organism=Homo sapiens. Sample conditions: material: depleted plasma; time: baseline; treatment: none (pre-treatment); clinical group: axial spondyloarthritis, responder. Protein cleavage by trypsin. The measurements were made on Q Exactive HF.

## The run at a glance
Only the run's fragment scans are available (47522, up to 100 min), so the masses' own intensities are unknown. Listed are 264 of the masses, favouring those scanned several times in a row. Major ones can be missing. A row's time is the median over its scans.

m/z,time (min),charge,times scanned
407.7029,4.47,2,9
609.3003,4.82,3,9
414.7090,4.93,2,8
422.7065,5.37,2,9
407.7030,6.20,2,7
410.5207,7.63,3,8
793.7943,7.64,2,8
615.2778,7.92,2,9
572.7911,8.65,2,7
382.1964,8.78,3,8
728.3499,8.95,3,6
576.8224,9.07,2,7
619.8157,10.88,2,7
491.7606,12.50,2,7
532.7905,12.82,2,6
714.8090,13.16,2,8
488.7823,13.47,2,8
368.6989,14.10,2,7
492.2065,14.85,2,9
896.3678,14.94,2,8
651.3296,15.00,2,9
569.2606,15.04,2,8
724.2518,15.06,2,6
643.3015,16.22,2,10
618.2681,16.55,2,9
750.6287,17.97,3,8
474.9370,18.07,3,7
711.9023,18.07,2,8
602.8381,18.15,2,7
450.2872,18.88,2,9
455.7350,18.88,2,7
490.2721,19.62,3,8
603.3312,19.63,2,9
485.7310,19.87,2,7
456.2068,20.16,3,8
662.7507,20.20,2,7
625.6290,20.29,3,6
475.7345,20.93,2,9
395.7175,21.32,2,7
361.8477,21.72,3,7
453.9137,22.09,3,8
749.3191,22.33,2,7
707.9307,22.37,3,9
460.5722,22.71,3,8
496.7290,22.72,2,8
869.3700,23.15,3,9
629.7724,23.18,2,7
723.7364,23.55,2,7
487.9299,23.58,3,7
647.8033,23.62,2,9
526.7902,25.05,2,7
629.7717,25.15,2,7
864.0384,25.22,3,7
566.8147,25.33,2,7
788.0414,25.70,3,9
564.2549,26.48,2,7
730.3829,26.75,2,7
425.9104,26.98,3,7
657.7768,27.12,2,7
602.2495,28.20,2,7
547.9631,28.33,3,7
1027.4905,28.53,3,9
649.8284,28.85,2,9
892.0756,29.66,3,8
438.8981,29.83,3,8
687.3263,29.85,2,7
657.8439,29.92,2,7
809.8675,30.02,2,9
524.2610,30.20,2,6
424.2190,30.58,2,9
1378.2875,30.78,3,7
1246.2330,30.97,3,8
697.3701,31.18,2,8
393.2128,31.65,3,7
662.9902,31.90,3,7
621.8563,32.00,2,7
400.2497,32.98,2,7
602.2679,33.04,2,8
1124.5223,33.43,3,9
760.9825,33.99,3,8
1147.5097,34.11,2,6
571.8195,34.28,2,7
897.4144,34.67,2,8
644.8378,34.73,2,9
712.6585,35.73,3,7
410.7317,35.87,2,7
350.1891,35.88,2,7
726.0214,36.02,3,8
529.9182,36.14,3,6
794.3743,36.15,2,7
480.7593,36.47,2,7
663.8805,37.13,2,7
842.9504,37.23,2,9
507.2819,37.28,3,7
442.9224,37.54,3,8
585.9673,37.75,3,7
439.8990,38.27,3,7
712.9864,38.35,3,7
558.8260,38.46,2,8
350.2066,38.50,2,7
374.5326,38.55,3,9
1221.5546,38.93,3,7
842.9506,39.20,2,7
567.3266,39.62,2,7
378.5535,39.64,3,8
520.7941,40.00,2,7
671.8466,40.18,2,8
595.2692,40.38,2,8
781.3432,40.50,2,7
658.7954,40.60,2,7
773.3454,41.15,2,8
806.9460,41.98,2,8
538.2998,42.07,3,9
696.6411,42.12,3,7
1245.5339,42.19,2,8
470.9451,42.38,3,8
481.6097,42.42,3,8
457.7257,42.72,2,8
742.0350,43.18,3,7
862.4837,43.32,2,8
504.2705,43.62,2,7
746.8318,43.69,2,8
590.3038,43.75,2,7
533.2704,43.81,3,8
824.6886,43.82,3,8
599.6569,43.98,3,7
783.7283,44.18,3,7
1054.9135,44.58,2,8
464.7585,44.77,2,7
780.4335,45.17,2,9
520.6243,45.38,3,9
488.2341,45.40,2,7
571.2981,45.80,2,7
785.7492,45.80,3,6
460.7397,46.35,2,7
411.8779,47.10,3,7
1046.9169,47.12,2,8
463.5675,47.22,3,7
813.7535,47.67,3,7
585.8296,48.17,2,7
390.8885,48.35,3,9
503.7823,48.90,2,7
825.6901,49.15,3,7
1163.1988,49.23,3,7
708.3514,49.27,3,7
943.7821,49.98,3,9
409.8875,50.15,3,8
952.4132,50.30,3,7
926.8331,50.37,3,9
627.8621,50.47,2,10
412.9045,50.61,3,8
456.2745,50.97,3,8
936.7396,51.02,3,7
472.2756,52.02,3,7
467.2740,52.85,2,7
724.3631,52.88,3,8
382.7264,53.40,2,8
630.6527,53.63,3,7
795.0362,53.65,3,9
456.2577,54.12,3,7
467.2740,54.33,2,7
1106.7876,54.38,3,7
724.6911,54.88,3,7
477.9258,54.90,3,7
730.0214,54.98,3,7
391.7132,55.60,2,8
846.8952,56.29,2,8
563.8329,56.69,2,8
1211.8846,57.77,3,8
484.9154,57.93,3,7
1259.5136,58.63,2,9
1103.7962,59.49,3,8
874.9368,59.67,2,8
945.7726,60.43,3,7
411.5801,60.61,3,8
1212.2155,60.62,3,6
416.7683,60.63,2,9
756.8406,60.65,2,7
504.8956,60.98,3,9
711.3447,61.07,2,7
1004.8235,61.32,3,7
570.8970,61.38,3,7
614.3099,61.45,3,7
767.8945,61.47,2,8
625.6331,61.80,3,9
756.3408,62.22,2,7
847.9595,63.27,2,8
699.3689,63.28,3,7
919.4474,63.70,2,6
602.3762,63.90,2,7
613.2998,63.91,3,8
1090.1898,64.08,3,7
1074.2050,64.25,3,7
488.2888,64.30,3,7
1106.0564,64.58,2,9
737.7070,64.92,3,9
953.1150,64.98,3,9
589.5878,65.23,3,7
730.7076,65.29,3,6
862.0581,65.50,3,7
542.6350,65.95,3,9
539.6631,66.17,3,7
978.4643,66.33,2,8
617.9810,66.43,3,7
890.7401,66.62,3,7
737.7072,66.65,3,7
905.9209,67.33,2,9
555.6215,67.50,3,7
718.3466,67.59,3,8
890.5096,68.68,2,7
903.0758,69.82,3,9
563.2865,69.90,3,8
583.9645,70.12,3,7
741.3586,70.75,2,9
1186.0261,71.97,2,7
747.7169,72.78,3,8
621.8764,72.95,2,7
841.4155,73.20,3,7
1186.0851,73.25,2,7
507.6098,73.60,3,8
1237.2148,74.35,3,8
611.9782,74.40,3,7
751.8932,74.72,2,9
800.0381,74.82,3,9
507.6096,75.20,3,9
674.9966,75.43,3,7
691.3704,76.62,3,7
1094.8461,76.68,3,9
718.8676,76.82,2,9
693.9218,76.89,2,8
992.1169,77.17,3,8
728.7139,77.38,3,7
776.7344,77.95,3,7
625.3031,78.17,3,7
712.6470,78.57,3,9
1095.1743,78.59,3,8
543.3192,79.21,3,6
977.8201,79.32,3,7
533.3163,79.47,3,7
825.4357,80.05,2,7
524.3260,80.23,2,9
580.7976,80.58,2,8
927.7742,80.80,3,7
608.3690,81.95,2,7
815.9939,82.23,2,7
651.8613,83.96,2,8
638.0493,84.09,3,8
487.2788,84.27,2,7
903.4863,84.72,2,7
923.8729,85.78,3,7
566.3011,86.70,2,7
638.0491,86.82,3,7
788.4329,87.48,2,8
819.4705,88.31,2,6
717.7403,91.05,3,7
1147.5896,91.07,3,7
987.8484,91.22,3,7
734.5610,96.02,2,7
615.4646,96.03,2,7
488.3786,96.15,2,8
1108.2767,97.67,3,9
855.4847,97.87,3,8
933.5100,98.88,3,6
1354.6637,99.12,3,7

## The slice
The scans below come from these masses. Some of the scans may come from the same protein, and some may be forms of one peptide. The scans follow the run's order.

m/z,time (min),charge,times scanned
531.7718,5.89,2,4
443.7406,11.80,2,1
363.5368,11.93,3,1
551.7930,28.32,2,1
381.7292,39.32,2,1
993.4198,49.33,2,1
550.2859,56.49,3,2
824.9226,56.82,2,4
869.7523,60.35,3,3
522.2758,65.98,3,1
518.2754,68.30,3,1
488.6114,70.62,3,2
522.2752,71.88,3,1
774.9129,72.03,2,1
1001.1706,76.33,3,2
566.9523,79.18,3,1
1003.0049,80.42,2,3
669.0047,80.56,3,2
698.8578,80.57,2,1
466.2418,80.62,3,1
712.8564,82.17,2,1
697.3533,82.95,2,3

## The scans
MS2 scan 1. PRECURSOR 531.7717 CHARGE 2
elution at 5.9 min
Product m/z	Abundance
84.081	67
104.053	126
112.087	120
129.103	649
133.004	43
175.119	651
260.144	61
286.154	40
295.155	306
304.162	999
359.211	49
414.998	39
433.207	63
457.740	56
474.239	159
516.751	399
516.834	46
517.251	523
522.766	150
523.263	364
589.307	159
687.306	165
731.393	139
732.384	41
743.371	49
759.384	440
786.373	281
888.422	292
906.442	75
Candidate peptides:
* MKVDREER - 99%
Ions assigned:
K-NH3 immonium 84.081
M immonium 104.053
R-NH3 immonium 112.087
y(1) 175.119
b(2) 260.144
y(2)-H2O 286.154
y(4)++ 295.155
y(2) 304.162
b(3) 359.211
y(3) 433.207
y(7)-NH3++ 457.740
b(4) 474.239
precursor-H2O++ 522.766
precursor-NH3++ 523.263
y(4) 589.307
y(5)-NH3 687.306
a(6) 731.393
b(6) 759.384
y(6)-NH3 786.373
b(7) 888.422

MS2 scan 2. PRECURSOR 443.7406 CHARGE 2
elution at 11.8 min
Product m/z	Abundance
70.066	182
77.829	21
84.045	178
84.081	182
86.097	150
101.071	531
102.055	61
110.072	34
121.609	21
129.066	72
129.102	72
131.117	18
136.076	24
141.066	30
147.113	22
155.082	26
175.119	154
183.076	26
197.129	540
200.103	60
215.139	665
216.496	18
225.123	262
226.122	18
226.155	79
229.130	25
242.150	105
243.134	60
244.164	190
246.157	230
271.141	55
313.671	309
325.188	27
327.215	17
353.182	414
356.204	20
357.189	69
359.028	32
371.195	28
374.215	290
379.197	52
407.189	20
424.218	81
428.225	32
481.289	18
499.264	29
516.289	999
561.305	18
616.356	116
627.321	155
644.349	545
Candidate peptides:
* ELQAAQAR - 99%
Ions assigned:
E-H2O immonium 84.045
L/I immonium 86.097
Q immonium 101.071
a(1) 102.055
y(1) 175.119
internal-QA 200.103
a(2) 215.139
b(2)-H2O 225.123
y(2)-NH3 229.130
internal-LQ 242.150
b(2) 243.134
y(2) 246.157
internal-QAA 271.141
b(3)-H2O 353.182
y(3)-H2O 356.204
y(3)-NH3 357.189
b(3) 371.195
y(3) 374.215
b(4)-H2O 424.218
y(4)-NH3 428.225
y(5)-NH3 499.264
y(5) 516.289
y(6)-NH3 627.321
y(6) 644.349

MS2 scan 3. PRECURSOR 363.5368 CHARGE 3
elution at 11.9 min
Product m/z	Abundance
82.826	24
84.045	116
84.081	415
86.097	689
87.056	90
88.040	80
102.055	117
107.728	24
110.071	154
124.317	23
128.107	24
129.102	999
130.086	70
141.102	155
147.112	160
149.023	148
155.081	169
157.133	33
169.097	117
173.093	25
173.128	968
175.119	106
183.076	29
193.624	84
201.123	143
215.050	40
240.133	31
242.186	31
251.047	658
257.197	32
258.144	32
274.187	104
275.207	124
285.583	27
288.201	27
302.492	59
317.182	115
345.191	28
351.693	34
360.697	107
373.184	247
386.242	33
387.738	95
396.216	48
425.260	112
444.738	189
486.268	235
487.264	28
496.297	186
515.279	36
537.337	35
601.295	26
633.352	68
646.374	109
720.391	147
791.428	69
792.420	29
Candidate peptides:
* KEKEEAVQK - 60%
Ions assigned:
E-H2O immonium 84.045
K-NH3 immonium 84.081
E immonium 102.055
y(1)-H2O 129.102
y(1)-NH3 130.086
y(1) 147.112
b(3)++ 193.624
b(2)-H2O 240.133
b(2) 258.144
b(3) 386.242
b(4) 515.279

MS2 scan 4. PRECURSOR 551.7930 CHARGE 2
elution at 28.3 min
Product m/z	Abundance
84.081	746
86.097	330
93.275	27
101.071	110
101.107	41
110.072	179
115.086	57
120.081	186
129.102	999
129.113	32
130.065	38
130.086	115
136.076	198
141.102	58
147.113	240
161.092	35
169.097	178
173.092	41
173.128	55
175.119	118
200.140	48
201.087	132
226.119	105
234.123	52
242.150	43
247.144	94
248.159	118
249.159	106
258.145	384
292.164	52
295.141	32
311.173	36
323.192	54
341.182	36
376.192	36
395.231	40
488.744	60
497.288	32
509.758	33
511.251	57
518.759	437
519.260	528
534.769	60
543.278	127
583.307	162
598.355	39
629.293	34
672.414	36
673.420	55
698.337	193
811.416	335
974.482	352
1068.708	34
Candidate peptides:
* KYLDSTFTK - 99%
Ions assigned:
K-NH3 immonium 84.081
L/I immonium 86.097
a(1) 101.107
F immonium 120.081
y(1)-H2O 129.102
y(1)-NH3 130.086
Y immonium 136.076
y(1) 147.113
y(2) 248.159
b(2) 292.164
y(3) 395.231
precursor-NH3++ 543.278
y(5) 583.307
y(6) 698.337
y(7) 811.416
y(8) 974.482

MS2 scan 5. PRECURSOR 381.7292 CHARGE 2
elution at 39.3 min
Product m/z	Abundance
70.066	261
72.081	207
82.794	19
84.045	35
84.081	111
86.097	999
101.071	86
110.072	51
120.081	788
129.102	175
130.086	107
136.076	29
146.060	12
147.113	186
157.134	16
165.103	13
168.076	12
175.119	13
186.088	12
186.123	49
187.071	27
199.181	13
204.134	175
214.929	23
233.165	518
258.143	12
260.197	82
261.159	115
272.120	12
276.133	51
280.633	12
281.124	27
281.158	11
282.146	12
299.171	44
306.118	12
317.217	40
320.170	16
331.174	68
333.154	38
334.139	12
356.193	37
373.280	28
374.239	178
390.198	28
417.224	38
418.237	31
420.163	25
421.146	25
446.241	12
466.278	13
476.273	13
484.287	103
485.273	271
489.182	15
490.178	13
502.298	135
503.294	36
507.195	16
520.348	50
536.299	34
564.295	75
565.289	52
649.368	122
Candidate peptides:
* LFQGLGK - 99%
Ions assigned:
Q-NH3 immonium 84.045
K-NH3 immonium 84.081
L/I immonium 86.097
Q immonium 101.071
F immonium 120.081
y(1)-H2O 129.102
y(1)-NH3 130.086
y(1) 147.113
internal-QG 186.088
y(2)-H2O 186.123
y(2) 204.134
a(2) 233.165
b(2) 261.159
internal-FQ 276.133
internal-QGL 299.171
y(3) 317.217
internal-FQG 333.154
internal-QGLG 356.193
y(4) 374.239
b(4) 446.241
y(5)-NH3 485.273
y(5) 502.298
y(6) 649.368

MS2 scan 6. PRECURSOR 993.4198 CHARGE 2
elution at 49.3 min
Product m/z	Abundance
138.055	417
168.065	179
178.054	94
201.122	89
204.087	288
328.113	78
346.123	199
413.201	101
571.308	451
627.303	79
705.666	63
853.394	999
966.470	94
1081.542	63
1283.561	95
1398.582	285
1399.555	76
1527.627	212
Candidate peptides:
* ETDIEDSDDIPEDTTYK - 90%
Ions assigned:
b(3)-H2O 328.113
b(3) 346.123
y(5) 627.303
y(7) 853.394
y(8) 966.470
y(11) 1283.561
y(12) 1398.582
y(13) 1527.627

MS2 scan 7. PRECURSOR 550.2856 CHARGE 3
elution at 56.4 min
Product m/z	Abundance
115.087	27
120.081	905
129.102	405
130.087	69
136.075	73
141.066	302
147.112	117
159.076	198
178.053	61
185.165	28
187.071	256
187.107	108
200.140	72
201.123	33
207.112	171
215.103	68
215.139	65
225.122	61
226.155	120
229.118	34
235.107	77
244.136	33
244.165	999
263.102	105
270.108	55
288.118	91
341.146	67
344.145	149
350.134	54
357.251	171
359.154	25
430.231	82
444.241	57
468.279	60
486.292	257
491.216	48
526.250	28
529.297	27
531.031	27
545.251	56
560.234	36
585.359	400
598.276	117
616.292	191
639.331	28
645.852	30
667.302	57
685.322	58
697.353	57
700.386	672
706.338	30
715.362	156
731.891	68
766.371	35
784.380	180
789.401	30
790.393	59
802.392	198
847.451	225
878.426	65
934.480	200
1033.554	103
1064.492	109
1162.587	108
Candidate peptides:
* ADTAKEVSFDVELPK - 99%
Ions assigned:
F immonium 120.081
y(1)-H2O 129.102
y(1)-NH3 130.087
y(1) 147.112
a(2) 159.076
b(2) 187.071
internal-VS 187.107
internal-AK 200.140
internal-EV-CO 201.123
internal-SF-CO 207.112
internal-DV 215.103
y(2)-H2O 226.155
internal-EV 229.118
internal-SF 235.107
y(2) 244.165
internal-FD 263.102
b(3)-H2O 270.108
b(3) 288.118
b(4)-H2O 341.146
internal-DVE 344.145
internal-SFD 350.134
y(3) 357.251
b(4) 359.154
internal-TAKE 430.231
internal-KEVS 444.241
y(4)-H2O 468.279
y(4) 486.292
internal-FDVE 491.216
y(5) 585.359
b(6)-H2O 598.276
b(6) 616.292
y(11)++ 645.852
b(7)-H2O 697.353
y(6) 700.386
b(7) 715.362
y(13)++ 731.891
b(8)-H2O 784.380
y(14)++ 789.401
b(8) 802.392
y(7) 847.451
y(8) 934.480
y(9) 1033.554
b(10) 1064.492
y(10) 1162.587

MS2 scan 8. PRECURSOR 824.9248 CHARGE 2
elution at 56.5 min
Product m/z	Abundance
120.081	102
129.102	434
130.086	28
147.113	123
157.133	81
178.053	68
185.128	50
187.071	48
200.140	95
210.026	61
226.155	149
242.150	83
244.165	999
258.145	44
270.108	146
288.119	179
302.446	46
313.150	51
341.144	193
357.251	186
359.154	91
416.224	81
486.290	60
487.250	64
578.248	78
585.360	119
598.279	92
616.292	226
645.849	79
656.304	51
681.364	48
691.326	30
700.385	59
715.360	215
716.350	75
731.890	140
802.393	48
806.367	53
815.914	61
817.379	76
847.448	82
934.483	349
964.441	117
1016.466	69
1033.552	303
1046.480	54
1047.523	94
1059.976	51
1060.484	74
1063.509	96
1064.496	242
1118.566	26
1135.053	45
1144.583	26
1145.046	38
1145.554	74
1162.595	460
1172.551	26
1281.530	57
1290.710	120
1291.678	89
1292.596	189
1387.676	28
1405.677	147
Same neutral mass as scan 7, in a different charge state and at about the same time. Shared peaks include that scan's y(5), y(6), y(7), y(8), y(9), y(10), y(11)++ and y(13)++.
Candidate peptides:
* ADTAKEVSFDVELPK - 99%
Ions assigned:
F immonium 120.081
y(1)-H2O 129.102
y(1)-NH3 130.086
y(1) 147.113
b(2) 187.071
internal-AK 200.140
y(2)-H2O 226.155
y(2) 244.165
internal-KE 258.145
b(3)-H2O 270.108
b(3) 288.119
b(4)-H2O 341.144
y(3) 357.251
b(4) 359.154
y(4) 486.290
b(5) 487.250
y(5) 585.360
b(6)-H2O 598.279
b(6) 616.292
y(11)++ 645.849
y(12)++ 681.364
y(6) 700.385
b(7) 715.360
y(13)++ 731.890
b(8) 802.393
precursor-H2O++ 815.914
y(7) 847.448
y(8) 934.483
y(9) 1033.552
b(10)-H2O 1046.480
b(10) 1064.496
y(10)-H2O 1144.583
b(11)-H2O 1145.554
y(10) 1162.595
b(12) 1292.596
b(13)-H2O 1387.676
b(13) 1405.677

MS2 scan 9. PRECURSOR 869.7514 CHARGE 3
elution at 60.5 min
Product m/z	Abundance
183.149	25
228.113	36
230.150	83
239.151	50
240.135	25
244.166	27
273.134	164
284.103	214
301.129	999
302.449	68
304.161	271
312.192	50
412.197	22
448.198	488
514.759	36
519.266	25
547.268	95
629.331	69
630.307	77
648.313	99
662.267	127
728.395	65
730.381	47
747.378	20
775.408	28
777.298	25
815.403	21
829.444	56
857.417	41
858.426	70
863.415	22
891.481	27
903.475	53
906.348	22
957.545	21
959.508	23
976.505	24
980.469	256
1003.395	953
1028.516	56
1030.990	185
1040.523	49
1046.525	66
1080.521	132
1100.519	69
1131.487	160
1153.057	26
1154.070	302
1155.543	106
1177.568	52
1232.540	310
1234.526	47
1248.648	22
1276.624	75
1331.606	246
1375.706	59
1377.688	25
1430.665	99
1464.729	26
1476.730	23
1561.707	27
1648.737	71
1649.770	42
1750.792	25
Candidate peptides:
* YHFVTPLTSMVVTKPEDNEDER - 99%
Ions assigned:
internal-TK 230.150
a(2) 273.134
b(2) 301.129
y(2) 304.161
internal-TPL 312.192
b(3) 448.198
b(9)-H2O++ 514.759
b(4) 547.268
internal-PLTSMV 629.331
b(5)-H2O 630.307
b(5) 648.313
y(5) 662.267
y(6) 777.298
y(7) 906.348
b(8) 959.508
y(17)++ 980.469
y(8) 1003.395
b(9)-H2O 1028.516
y(18)++ 1030.990
b(9) 1046.525
y(19)++ 1080.521
y(9) 1131.487
y(20)++ 1154.070
b(10) 1177.568
y(10) 1232.540
a(11) 1248.648
b(11) 1276.624
y(11) 1331.606
b(12) 1375.706
y(12) 1430.665
b(13) 1476.730
y(13) 1561.707
y(14) 1648.737

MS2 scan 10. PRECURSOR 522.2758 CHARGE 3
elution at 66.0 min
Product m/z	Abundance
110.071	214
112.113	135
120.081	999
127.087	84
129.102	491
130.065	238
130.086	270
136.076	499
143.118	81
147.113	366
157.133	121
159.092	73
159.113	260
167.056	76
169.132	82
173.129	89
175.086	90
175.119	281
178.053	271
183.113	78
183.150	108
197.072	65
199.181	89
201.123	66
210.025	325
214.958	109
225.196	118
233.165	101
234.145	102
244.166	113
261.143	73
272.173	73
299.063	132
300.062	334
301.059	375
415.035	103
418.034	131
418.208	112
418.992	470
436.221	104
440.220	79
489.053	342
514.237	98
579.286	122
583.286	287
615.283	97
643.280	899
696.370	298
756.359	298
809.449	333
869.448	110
Candidate peptides:
* RQDNEILIFW(ox)SK - 90%
Ions assigned:
F immonium 120.081
y(1)-H2O 129.102
y(1)-NH3 130.086
y(1) 147.113
W immonium 159.092
y(2) 234.145
y(3)-H2O 418.208
y(3) 436.221
b(4) 514.237
y(4) 583.286
a(5) 615.283
b(5) 643.280
y(5) 696.370
b(6) 756.359
y(6) 809.449
b(7) 869.448

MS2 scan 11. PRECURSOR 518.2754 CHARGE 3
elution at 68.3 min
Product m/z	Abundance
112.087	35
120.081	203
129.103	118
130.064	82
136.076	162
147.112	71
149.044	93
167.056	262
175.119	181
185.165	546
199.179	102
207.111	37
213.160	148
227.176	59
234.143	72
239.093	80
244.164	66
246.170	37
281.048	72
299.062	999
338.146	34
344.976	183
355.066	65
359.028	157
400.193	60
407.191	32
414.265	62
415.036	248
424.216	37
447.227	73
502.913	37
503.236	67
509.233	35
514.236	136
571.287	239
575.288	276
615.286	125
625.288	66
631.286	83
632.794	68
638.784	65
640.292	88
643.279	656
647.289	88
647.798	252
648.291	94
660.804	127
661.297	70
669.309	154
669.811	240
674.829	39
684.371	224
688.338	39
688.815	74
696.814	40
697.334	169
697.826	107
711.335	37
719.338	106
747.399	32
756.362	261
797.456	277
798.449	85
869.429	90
Relative to scan 10, this peptide measures about 12.00 Da lighter. Shared peaks include scan 10's b(4), b(5), b(6), y(1) and y(2). Moved by the same mass: that scan's y(3) to 424.216, y(4) to 571.287, y(5) to 684.371, y(6) to 797.456.
Candidate peptides:
* RQDNEILIFW(kyn)SK - 90%
Ions assigned:
R-NH3 immonium 112.087
F immonium 120.081
y(1)-H2O 129.103
y(1) 147.112
y(2) 234.143
b(3) 400.193
y(3)-NH3 407.191
y(3) 424.216
b(4) 514.236
y(4) 571.287
a(5) 615.286
b(5) 643.279
y(5) 684.371
b(6) 756.362
y(6) 797.456

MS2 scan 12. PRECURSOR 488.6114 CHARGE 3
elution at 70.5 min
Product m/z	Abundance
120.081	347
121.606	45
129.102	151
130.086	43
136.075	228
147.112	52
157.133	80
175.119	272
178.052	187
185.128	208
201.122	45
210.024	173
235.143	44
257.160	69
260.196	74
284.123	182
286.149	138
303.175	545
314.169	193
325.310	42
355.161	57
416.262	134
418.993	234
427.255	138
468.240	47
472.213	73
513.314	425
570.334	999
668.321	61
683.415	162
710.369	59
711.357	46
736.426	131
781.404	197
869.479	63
Candidate peptides:
* LAELPADALGPLQR - 99%
Ions assigned:
a(2) 157.133
y(1) 175.119
b(2) 185.128
y(4)++ 257.160
internal-PAD 284.123
y(2)-NH3 286.149
y(2) 303.175
b(3) 314.169
internal-PADA 355.161
y(3) 416.262
b(4) 427.255
internal-PADAL 468.240
y(4) 513.314
y(5) 570.334
y(6) 683.415
b(7) 710.369
b(8) 781.404
y(8) 869.479

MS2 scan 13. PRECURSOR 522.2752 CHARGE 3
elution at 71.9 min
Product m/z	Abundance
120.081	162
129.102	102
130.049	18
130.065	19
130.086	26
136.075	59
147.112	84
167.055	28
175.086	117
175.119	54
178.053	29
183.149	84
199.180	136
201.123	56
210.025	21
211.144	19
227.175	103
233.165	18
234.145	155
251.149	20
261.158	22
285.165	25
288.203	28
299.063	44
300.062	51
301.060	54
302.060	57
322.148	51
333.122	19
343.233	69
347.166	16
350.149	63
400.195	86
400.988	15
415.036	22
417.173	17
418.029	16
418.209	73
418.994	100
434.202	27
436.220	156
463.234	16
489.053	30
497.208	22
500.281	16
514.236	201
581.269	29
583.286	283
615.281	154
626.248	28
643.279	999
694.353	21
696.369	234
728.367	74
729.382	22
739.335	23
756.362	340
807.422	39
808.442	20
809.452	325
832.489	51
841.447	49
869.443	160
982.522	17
Same precursor as scan 10, but 6 min later. The peaks in common include that scan's b(6), b(7), y(1), y(2), y(3), y(4), y(5) and y(6).
Candidate peptides:
* RQDNEILIFW(ox)SK - 90%
Ions assigned:
F immonium 120.081
y(1)-H2O 129.102
y(1)-NH3 130.086
y(1) 147.112
internal-IL-CO 199.180
internal-IL 227.175
internal-IF-CO 233.165
y(2) 234.145
internal-IF 261.158
b(2) 285.165
b(5)++ 322.148
internal-FW(ox) 350.149
b(3) 400.195
y(3)-H2O 418.209
y(3) 436.220
internal-IFW(ox) 463.234
b(4)-NH3 497.208
b(4) 514.236
y(4) 583.286
a(5) 615.281
b(5)-NH3 626.248
b(5) 643.279
y(5) 696.369
a(6) 728.367
b(6)-NH3 739.335
b(6) 756.362
y(6) 809.452
a(7) 841.447
b(7) 869.443
b(8) 982.522

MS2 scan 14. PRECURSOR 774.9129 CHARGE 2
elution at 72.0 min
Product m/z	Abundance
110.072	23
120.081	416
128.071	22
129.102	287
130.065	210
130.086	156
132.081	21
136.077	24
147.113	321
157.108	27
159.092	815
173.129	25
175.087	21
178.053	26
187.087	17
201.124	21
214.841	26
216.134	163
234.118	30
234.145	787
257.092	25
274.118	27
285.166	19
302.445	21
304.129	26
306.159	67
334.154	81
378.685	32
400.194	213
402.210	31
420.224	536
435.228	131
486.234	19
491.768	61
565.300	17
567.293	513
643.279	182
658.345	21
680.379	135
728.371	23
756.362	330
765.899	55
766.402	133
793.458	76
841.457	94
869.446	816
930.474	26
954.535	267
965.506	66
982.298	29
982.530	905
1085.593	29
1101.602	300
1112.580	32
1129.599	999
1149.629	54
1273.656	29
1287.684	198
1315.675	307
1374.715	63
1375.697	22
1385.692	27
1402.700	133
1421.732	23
Compared with scan 11, this peptide measures about 3.99 Da lighter. Shared peaks include scan 11's b(3), b(5), b(6), y(1) and y(2). Moved by the same mass: scan 11's y(3) to 420.224, y(4) to 567.293, y(5) to 680.379, y(6) to 793.458.
Candidate peptides:
* RQDNEILIFWSK - 99%
Ions assigned:
F immonium 120.081
y(1)-H2O 129.102
y(1)-NH3 130.086
y(1) 147.113
W immonium 159.092
y(2)-H2O 216.134
y(2) 234.145
internal-WS 274.118
b(2) 285.166
internal-FW-CO 306.159
internal-FW 334.154
b(6)++ 378.685
b(3) 400.194
y(3)-H2O 402.210
y(3) 420.224
b(7)++ 435.228
b(8)++ 491.768
b(9)++ 565.300
y(4) 567.293
b(5) 643.279
b(10)++ 658.345
y(5) 680.379
a(6) 728.371
b(6) 756.362
precursor-H2O++ 765.899
precursor-NH3++ 766.402
y(6) 793.458
a(7) 841.457
b(7) 869.446
a(8) 954.535
b(8)-NH3 965.506
b(8) 982.530
a(9) 1101.602
b(9)-NH3 1112.580
b(9) 1129.599
y(9) 1149.629
a(10) 1287.684
b(10) 1315.675
y(11)-H2O 1374.715
y(11)-NH3 1375.697
b(11)-NH3 1385.692
b(11) 1402.700

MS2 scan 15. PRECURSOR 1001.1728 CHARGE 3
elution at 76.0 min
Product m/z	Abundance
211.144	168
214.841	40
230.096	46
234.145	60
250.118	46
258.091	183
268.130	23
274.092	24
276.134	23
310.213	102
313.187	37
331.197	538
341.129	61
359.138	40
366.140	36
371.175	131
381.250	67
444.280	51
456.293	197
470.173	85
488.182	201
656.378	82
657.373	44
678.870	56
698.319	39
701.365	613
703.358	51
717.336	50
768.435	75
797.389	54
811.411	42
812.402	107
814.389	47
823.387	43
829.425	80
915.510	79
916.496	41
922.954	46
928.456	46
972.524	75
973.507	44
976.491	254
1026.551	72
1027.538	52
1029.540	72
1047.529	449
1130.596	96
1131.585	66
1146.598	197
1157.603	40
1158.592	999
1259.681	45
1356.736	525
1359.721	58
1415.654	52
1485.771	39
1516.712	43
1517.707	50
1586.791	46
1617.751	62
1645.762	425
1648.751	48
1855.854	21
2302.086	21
Candidate peptides: no reliable match

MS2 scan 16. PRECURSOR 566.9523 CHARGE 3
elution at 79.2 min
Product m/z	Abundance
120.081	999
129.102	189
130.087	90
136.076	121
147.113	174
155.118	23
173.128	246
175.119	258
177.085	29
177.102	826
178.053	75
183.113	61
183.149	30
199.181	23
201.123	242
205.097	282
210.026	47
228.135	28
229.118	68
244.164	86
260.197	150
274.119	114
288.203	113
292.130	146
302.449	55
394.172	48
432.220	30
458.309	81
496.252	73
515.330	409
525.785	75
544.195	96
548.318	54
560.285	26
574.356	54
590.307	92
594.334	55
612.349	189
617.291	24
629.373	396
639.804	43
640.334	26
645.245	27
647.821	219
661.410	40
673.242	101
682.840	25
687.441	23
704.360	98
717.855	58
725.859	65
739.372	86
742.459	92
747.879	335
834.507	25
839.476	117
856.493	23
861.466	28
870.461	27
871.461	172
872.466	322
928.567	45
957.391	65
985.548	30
Candidate peptides:
* GFSLDEATNLNGGLLR with a sodium ion in place of a proton (+21.982 Da); the site is not settled - 90%
Ions assigned:
F immonium 120.081
internal-SL-CO 173.128
y(1) 175.119
a(2) 177.102
internal-SL-H2O 183.113
internal-SL 201.123
b(2) 205.097
internal-NL 228.135
internal-LD 229.118
b(3)-H2O 274.119
y(2) 288.203
b(3) 292.130
y(4) 458.309
y(5) 515.330
y(11)++ 590.307
y(6)-NH3 612.349
y(6) 629.373
y(12)++ 647.821
y(13)++ 704.360
y(14)-NH3++ 739.372
y(7) 742.459
y(14)++ 747.879
y(8)-NH3 839.476
y(8) 856.493
b(9) 957.391

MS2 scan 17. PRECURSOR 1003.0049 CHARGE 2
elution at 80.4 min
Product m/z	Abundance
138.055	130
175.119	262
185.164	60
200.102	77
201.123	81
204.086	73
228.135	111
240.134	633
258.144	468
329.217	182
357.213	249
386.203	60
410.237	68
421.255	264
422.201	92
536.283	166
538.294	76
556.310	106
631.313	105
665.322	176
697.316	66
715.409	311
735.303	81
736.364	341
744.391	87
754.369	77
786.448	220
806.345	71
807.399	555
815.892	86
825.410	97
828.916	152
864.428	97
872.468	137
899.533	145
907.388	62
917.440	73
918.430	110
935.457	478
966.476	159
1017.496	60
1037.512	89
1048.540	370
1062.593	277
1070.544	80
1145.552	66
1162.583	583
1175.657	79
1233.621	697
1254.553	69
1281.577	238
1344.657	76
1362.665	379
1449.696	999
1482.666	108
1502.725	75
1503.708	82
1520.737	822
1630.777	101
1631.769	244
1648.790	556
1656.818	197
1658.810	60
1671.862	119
Candidate peptides:
* GSLVQASEANLQAAQ(deam)DFVR - 99%
Ions assigned:
y(1) 175.119
internal-QA 200.102
internal-SL 201.123
internal-VQ 228.135
b(3)-H2O 240.134
b(3) 258.144
a(4) 329.217
b(4) 357.213
internal-VQAS 386.203
y(3) 421.255
y(4) 536.283
b(6)-H2O 538.294
b(6) 556.310
y(5) 665.322
y(6) 736.364
b(8)-H2O 754.369
y(7) 807.399
y(15)-H2O++ 815.892
b(9)-H2O 825.410
y(8)-H2O 917.440
y(8)-NH3 918.430
y(8) 935.457
y(9) 1048.540
b(11) 1070.544
y(10)-NH3 1145.552
y(10) 1162.583
y(11) 1233.621
y(12)-H2O 1344.657
y(12) 1362.665
y(13) 1449.696
y(14)-H2O 1502.725
y(14)-NH3 1503.708
y(14) 1520.737
y(15)-H2O 1630.777
y(15)-NH3 1631.769
y(15) 1648.790

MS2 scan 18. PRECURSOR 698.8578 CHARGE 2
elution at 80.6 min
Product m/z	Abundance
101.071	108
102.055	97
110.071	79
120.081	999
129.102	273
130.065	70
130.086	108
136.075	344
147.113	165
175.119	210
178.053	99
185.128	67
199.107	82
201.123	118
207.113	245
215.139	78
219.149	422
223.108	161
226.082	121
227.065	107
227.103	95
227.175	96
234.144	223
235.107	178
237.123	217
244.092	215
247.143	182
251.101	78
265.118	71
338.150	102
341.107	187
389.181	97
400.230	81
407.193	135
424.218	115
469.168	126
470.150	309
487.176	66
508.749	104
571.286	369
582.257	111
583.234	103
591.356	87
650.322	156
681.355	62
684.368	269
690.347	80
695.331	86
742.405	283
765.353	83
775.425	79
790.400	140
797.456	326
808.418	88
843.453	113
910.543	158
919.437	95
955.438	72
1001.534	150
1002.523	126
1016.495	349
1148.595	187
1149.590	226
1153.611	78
Compared with scan 11, the neutral mass is about 156.10 Da lighter. Shared peaks include that scan's y(1), y(2), y(3), y(4), y(5) and y(6). Moved by the same mass: scan 11's b(3) to 244.092 (b(2) here), b(5) to 487.176 (b(4) here).
Candidate peptides:
* QDNEILIFW(kyn)SK - 90%
Ions assigned:
a(1) 101.071
E immonium 102.055
F immonium 120.081
y(1)-H2O 129.102
y(1)-NH3 130.086
y(1) 147.113
b(2)-H2O 226.082
b(2)-NH3 227.065
internal-IL 227.175
y(2) 234.144
b(2) 244.092
internal-FW(kyn) 338.150
b(3)-NH3 341.107
y(3)-NH3 407.193
y(3) 424.218
b(4)-H2O 469.168
b(4)-NH3 470.150
b(4) 487.176
y(4) 571.286
b(5)-H2O 582.257
b(5)-NH3 583.234
y(5) 684.368
precursor-NH3++ 690.347
b(6)-H2O 695.331
y(6) 797.456
b(7)-H2O 808.418
y(7) 910.543
y(9) 1153.611

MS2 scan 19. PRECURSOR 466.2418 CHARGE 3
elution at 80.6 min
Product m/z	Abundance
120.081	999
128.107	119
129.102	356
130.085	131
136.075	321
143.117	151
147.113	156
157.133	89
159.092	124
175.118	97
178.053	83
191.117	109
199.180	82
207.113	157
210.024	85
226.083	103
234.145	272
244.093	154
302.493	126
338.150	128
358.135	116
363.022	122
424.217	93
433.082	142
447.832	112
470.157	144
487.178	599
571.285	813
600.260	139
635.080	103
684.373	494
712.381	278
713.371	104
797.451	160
The same neutral mass as scan 18, in a different charge state and at about the same time. The peaks in common include that scan's b(2), b(4), y(1), y(2), y(3), y(4), y(5) and y(6).
Candidate peptides:
* QDNEILIFW(kyn)SK - 90%
Ions assigned:
F immonium 120.081
y(1)-H2O 129.102
y(1)-NH3 130.085
y(1) 147.113
W immonium 159.092
b(2)-H2O 226.083
y(2) 234.145
b(2) 244.093
internal-FW(kyn) 338.150
b(3) 358.135
y(3) 424.217
b(4)-NH3 470.157
b(4) 487.178
y(4) 571.285
b(5) 600.260
y(5) 684.373
y(6) 797.451

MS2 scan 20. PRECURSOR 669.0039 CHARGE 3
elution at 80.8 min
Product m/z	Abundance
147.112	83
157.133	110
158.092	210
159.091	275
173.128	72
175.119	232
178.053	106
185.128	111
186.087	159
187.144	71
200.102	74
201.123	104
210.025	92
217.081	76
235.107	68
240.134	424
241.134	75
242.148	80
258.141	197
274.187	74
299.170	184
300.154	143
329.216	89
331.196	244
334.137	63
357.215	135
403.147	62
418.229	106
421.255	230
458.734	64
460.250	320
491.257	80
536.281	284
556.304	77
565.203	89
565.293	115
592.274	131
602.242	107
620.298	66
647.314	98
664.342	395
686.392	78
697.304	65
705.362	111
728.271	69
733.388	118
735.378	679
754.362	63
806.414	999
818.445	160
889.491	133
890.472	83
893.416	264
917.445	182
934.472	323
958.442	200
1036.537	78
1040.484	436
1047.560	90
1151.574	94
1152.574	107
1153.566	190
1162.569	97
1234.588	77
The same neutral mass as scan 17, at another charge and at about the same time. A modification may sit on another residue here, which would move the fragments between the two sites. Shared peaks include scan 17's b(3), b(4), b(6), y(1), y(3), y(4) and y(10).
Candidate peptides:
* GSLVQASEAN(deam)LQAAQDFVR - 95%
Ions assigned:
y(1)-NH3 158.092
internal-SL-CO 173.128
y(1) 175.119
internal-QA 200.102
internal-SL 201.123
internal-SE 217.081
b(3)-H2O 240.134
internal-LQ 242.148
b(3) 258.141
y(2) 274.187
internal-VQA 299.170
internal-AN(deam)L 300.154
a(4) 329.216
b(4) 357.215
internal-SEAN(deam) 403.147
y(3) 421.255
y(8)-H2O++ 458.734
y(4) 536.281
b(6) 556.304
y(5)-NH3 647.314
y(5) 664.342
y(6) 735.378
b(8)-H2O 754.362
y(7) 806.414
y(8)-NH3 917.445
y(8) 934.472
b(10) 958.442
y(9) 1047.560
y(10) 1162.569

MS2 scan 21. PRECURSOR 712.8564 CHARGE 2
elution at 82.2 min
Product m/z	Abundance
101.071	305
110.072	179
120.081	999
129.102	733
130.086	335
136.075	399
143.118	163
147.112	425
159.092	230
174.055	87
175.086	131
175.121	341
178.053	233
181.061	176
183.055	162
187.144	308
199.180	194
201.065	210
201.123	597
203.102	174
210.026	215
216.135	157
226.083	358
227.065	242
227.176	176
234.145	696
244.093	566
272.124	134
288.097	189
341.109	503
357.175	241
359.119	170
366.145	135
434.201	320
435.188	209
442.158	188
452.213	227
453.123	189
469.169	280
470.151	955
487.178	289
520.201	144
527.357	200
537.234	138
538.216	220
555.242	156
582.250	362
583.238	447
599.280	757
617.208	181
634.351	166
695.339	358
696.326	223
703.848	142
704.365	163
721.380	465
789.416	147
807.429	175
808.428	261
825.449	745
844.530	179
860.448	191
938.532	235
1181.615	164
Against scan 19, the neutral mass is about 27.99 Da heavier. Shared peaks include that scan's b(2), b(4), y(1) and y(2). Moved by the same mass: scan 19's y(3) to 452.213, y(4) to 599.280, y(6) to 825.449.
Candidate peptides:
* QDNEILIFW(diox)SK - 90%
Ions assigned:
a(1) 101.071
F immonium 120.081
y(1)-H2O 129.102
y(1)-NH3 130.086
y(1) 147.112
W immonium 159.092
internal-IL-CO 199.180
y(2)-H2O 216.135
b(2)-H2O 226.083
b(2)-NH3 227.065
internal-IL 227.176
y(2) 234.145
b(2) 244.093
b(3)-NH3 341.109
internal-NEI 357.175
internal-DNE 359.119
internal-FW(diox) 366.145
y(3)-H2O 434.201
y(3)-NH3 435.188
y(3) 452.213
b(4)-H2O 469.169
b(4)-NH3 470.151
b(4) 487.178
b(5)-H2O 582.250
b(5)-NH3 583.238
y(4) 599.280
b(6)-H2O 695.339
precursor-H2O++ 703.848
y(6) 825.449
y(7) 938.532
y(9) 1181.615

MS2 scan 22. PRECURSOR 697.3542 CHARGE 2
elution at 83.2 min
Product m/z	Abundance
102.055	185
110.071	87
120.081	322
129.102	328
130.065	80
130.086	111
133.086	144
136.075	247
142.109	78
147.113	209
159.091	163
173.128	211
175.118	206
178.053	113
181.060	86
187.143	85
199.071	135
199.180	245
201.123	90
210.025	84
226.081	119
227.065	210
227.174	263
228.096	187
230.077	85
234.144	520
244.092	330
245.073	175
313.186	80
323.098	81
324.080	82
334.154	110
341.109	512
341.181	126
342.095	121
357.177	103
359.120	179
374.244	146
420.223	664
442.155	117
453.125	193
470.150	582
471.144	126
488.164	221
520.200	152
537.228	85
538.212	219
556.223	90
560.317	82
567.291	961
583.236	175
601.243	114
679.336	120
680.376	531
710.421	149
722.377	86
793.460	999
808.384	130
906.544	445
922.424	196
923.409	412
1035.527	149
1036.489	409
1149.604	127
Relative to scan 18, the neutral mass is about 3.01 Da lighter. Shared peaks include that scan's b(2), y(1) and y(2).
Candidate peptides:
* QDN(deam)EILIFWSK - 55%
* Q(deam)DNEILIFWSK - 45%
Ions assigned (first sequence):
E immonium 102.055
F immonium 120.081
y(1)-H2O 129.102
y(1)-NH3 130.086
y(1) 147.113
W immonium 159.091
internal-IL-CO 199.180
b(2)-H2O 226.081
b(2)-NH3 227.065
internal-IL 227.174
y(2) 234.144
b(2) 244.092
internal-FW 334.154
b(3)-H2O 341.109
b(3)-NH3 342.095
b(3) 359.120
internal-LIF 374.244
y(3) 420.223
b(4)-H2O 470.150
b(4) 488.164
y(4) 567.291
b(5)-H2O 583.236
b(5) 601.243
y(5) 680.376
y(6) 793.460
y(7) 906.544

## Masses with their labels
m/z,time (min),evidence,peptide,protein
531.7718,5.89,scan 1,MKVDREER,ITIH1
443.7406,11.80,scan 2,ELQAAQAR,APOE (or a close relative)
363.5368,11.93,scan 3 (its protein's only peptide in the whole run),KEKEEAVQK (uncertain),"ZRSR2P1, if the peptide is right (rests on one peptide)"
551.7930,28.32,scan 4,KYLDSTFTK,F5
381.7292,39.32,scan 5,LFQGLGK,IGFALS
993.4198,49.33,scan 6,ETDIEDSDDIPEDTTYK,F5
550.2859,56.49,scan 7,ADTAKEVSFDVELPK,ITIH3
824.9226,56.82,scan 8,ADTAKEVSFDVELPK,ITIH3
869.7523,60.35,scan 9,YHFVTPLTSMVVTKPEDNEDER,ITIH3
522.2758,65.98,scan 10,RQDNEILIFW(ox)SK,CRP
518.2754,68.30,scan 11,RQDNEILIFW(kyn)SK,CRP
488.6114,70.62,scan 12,LAELPADALGPLQR,IGFALS
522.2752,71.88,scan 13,RQDNEILIFW(ox)SK,CRP
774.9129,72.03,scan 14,RQDNEILIFWSK,CRP
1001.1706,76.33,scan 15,no label,-
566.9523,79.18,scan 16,GFSLDEATNLNGGLLR + a sodium ion in place of a proton (+21.982 Da) (site open),ITIH1
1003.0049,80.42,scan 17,GSLVQASEANLQAAQ(deam)DFVR,ITIH1
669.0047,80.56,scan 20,GSLVQASEAN(deam)LQAAQDFVR,ITIH1
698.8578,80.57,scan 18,QDNEILIFW(kyn)SK,CRP
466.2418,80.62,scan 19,QDNEILIFW(kyn)SK,CRP
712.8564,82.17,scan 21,QDNEILIFW(diox)SK,CRP
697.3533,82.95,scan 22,QDN(deam)EILIFWSK (site uncertain),CRP

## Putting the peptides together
- Scans 1, 16, 17 and 20: 3 peptides of Inter-alpha-trypsin inhibitor heavy chain H1 (ITIH1, P19827). These scans cover residues 342-376 and 579-586 of its 911 residues.
- Scans 4 and 6: 2 peptides of Coagulation factor V (F5, P12259). These scans cover residues 1600-1616 and 1622-1630 of its 2224 residues.
- Scans 5 and 12: 2 peptides of Insulin-like growth factor-binding protein complex acid labile subunit (IGFALS, P35858). These scans cover residues 453-459 and 470-483 of its 605 residues.
- Scans 7, 8 and 9: 2 peptides of Inter-alpha-trypsin inhibitor heavy chain H3 (ITIH3, Q06033). These scans cover residues 71-85 and 592-613 of its 890 residues.
- Scans 10, 11, 13, 14, 18, 19, 21 and 22: 2 peptides of C-reactive protein (CRP, P02741). These scans cover residues 76-87 of its 224 residues.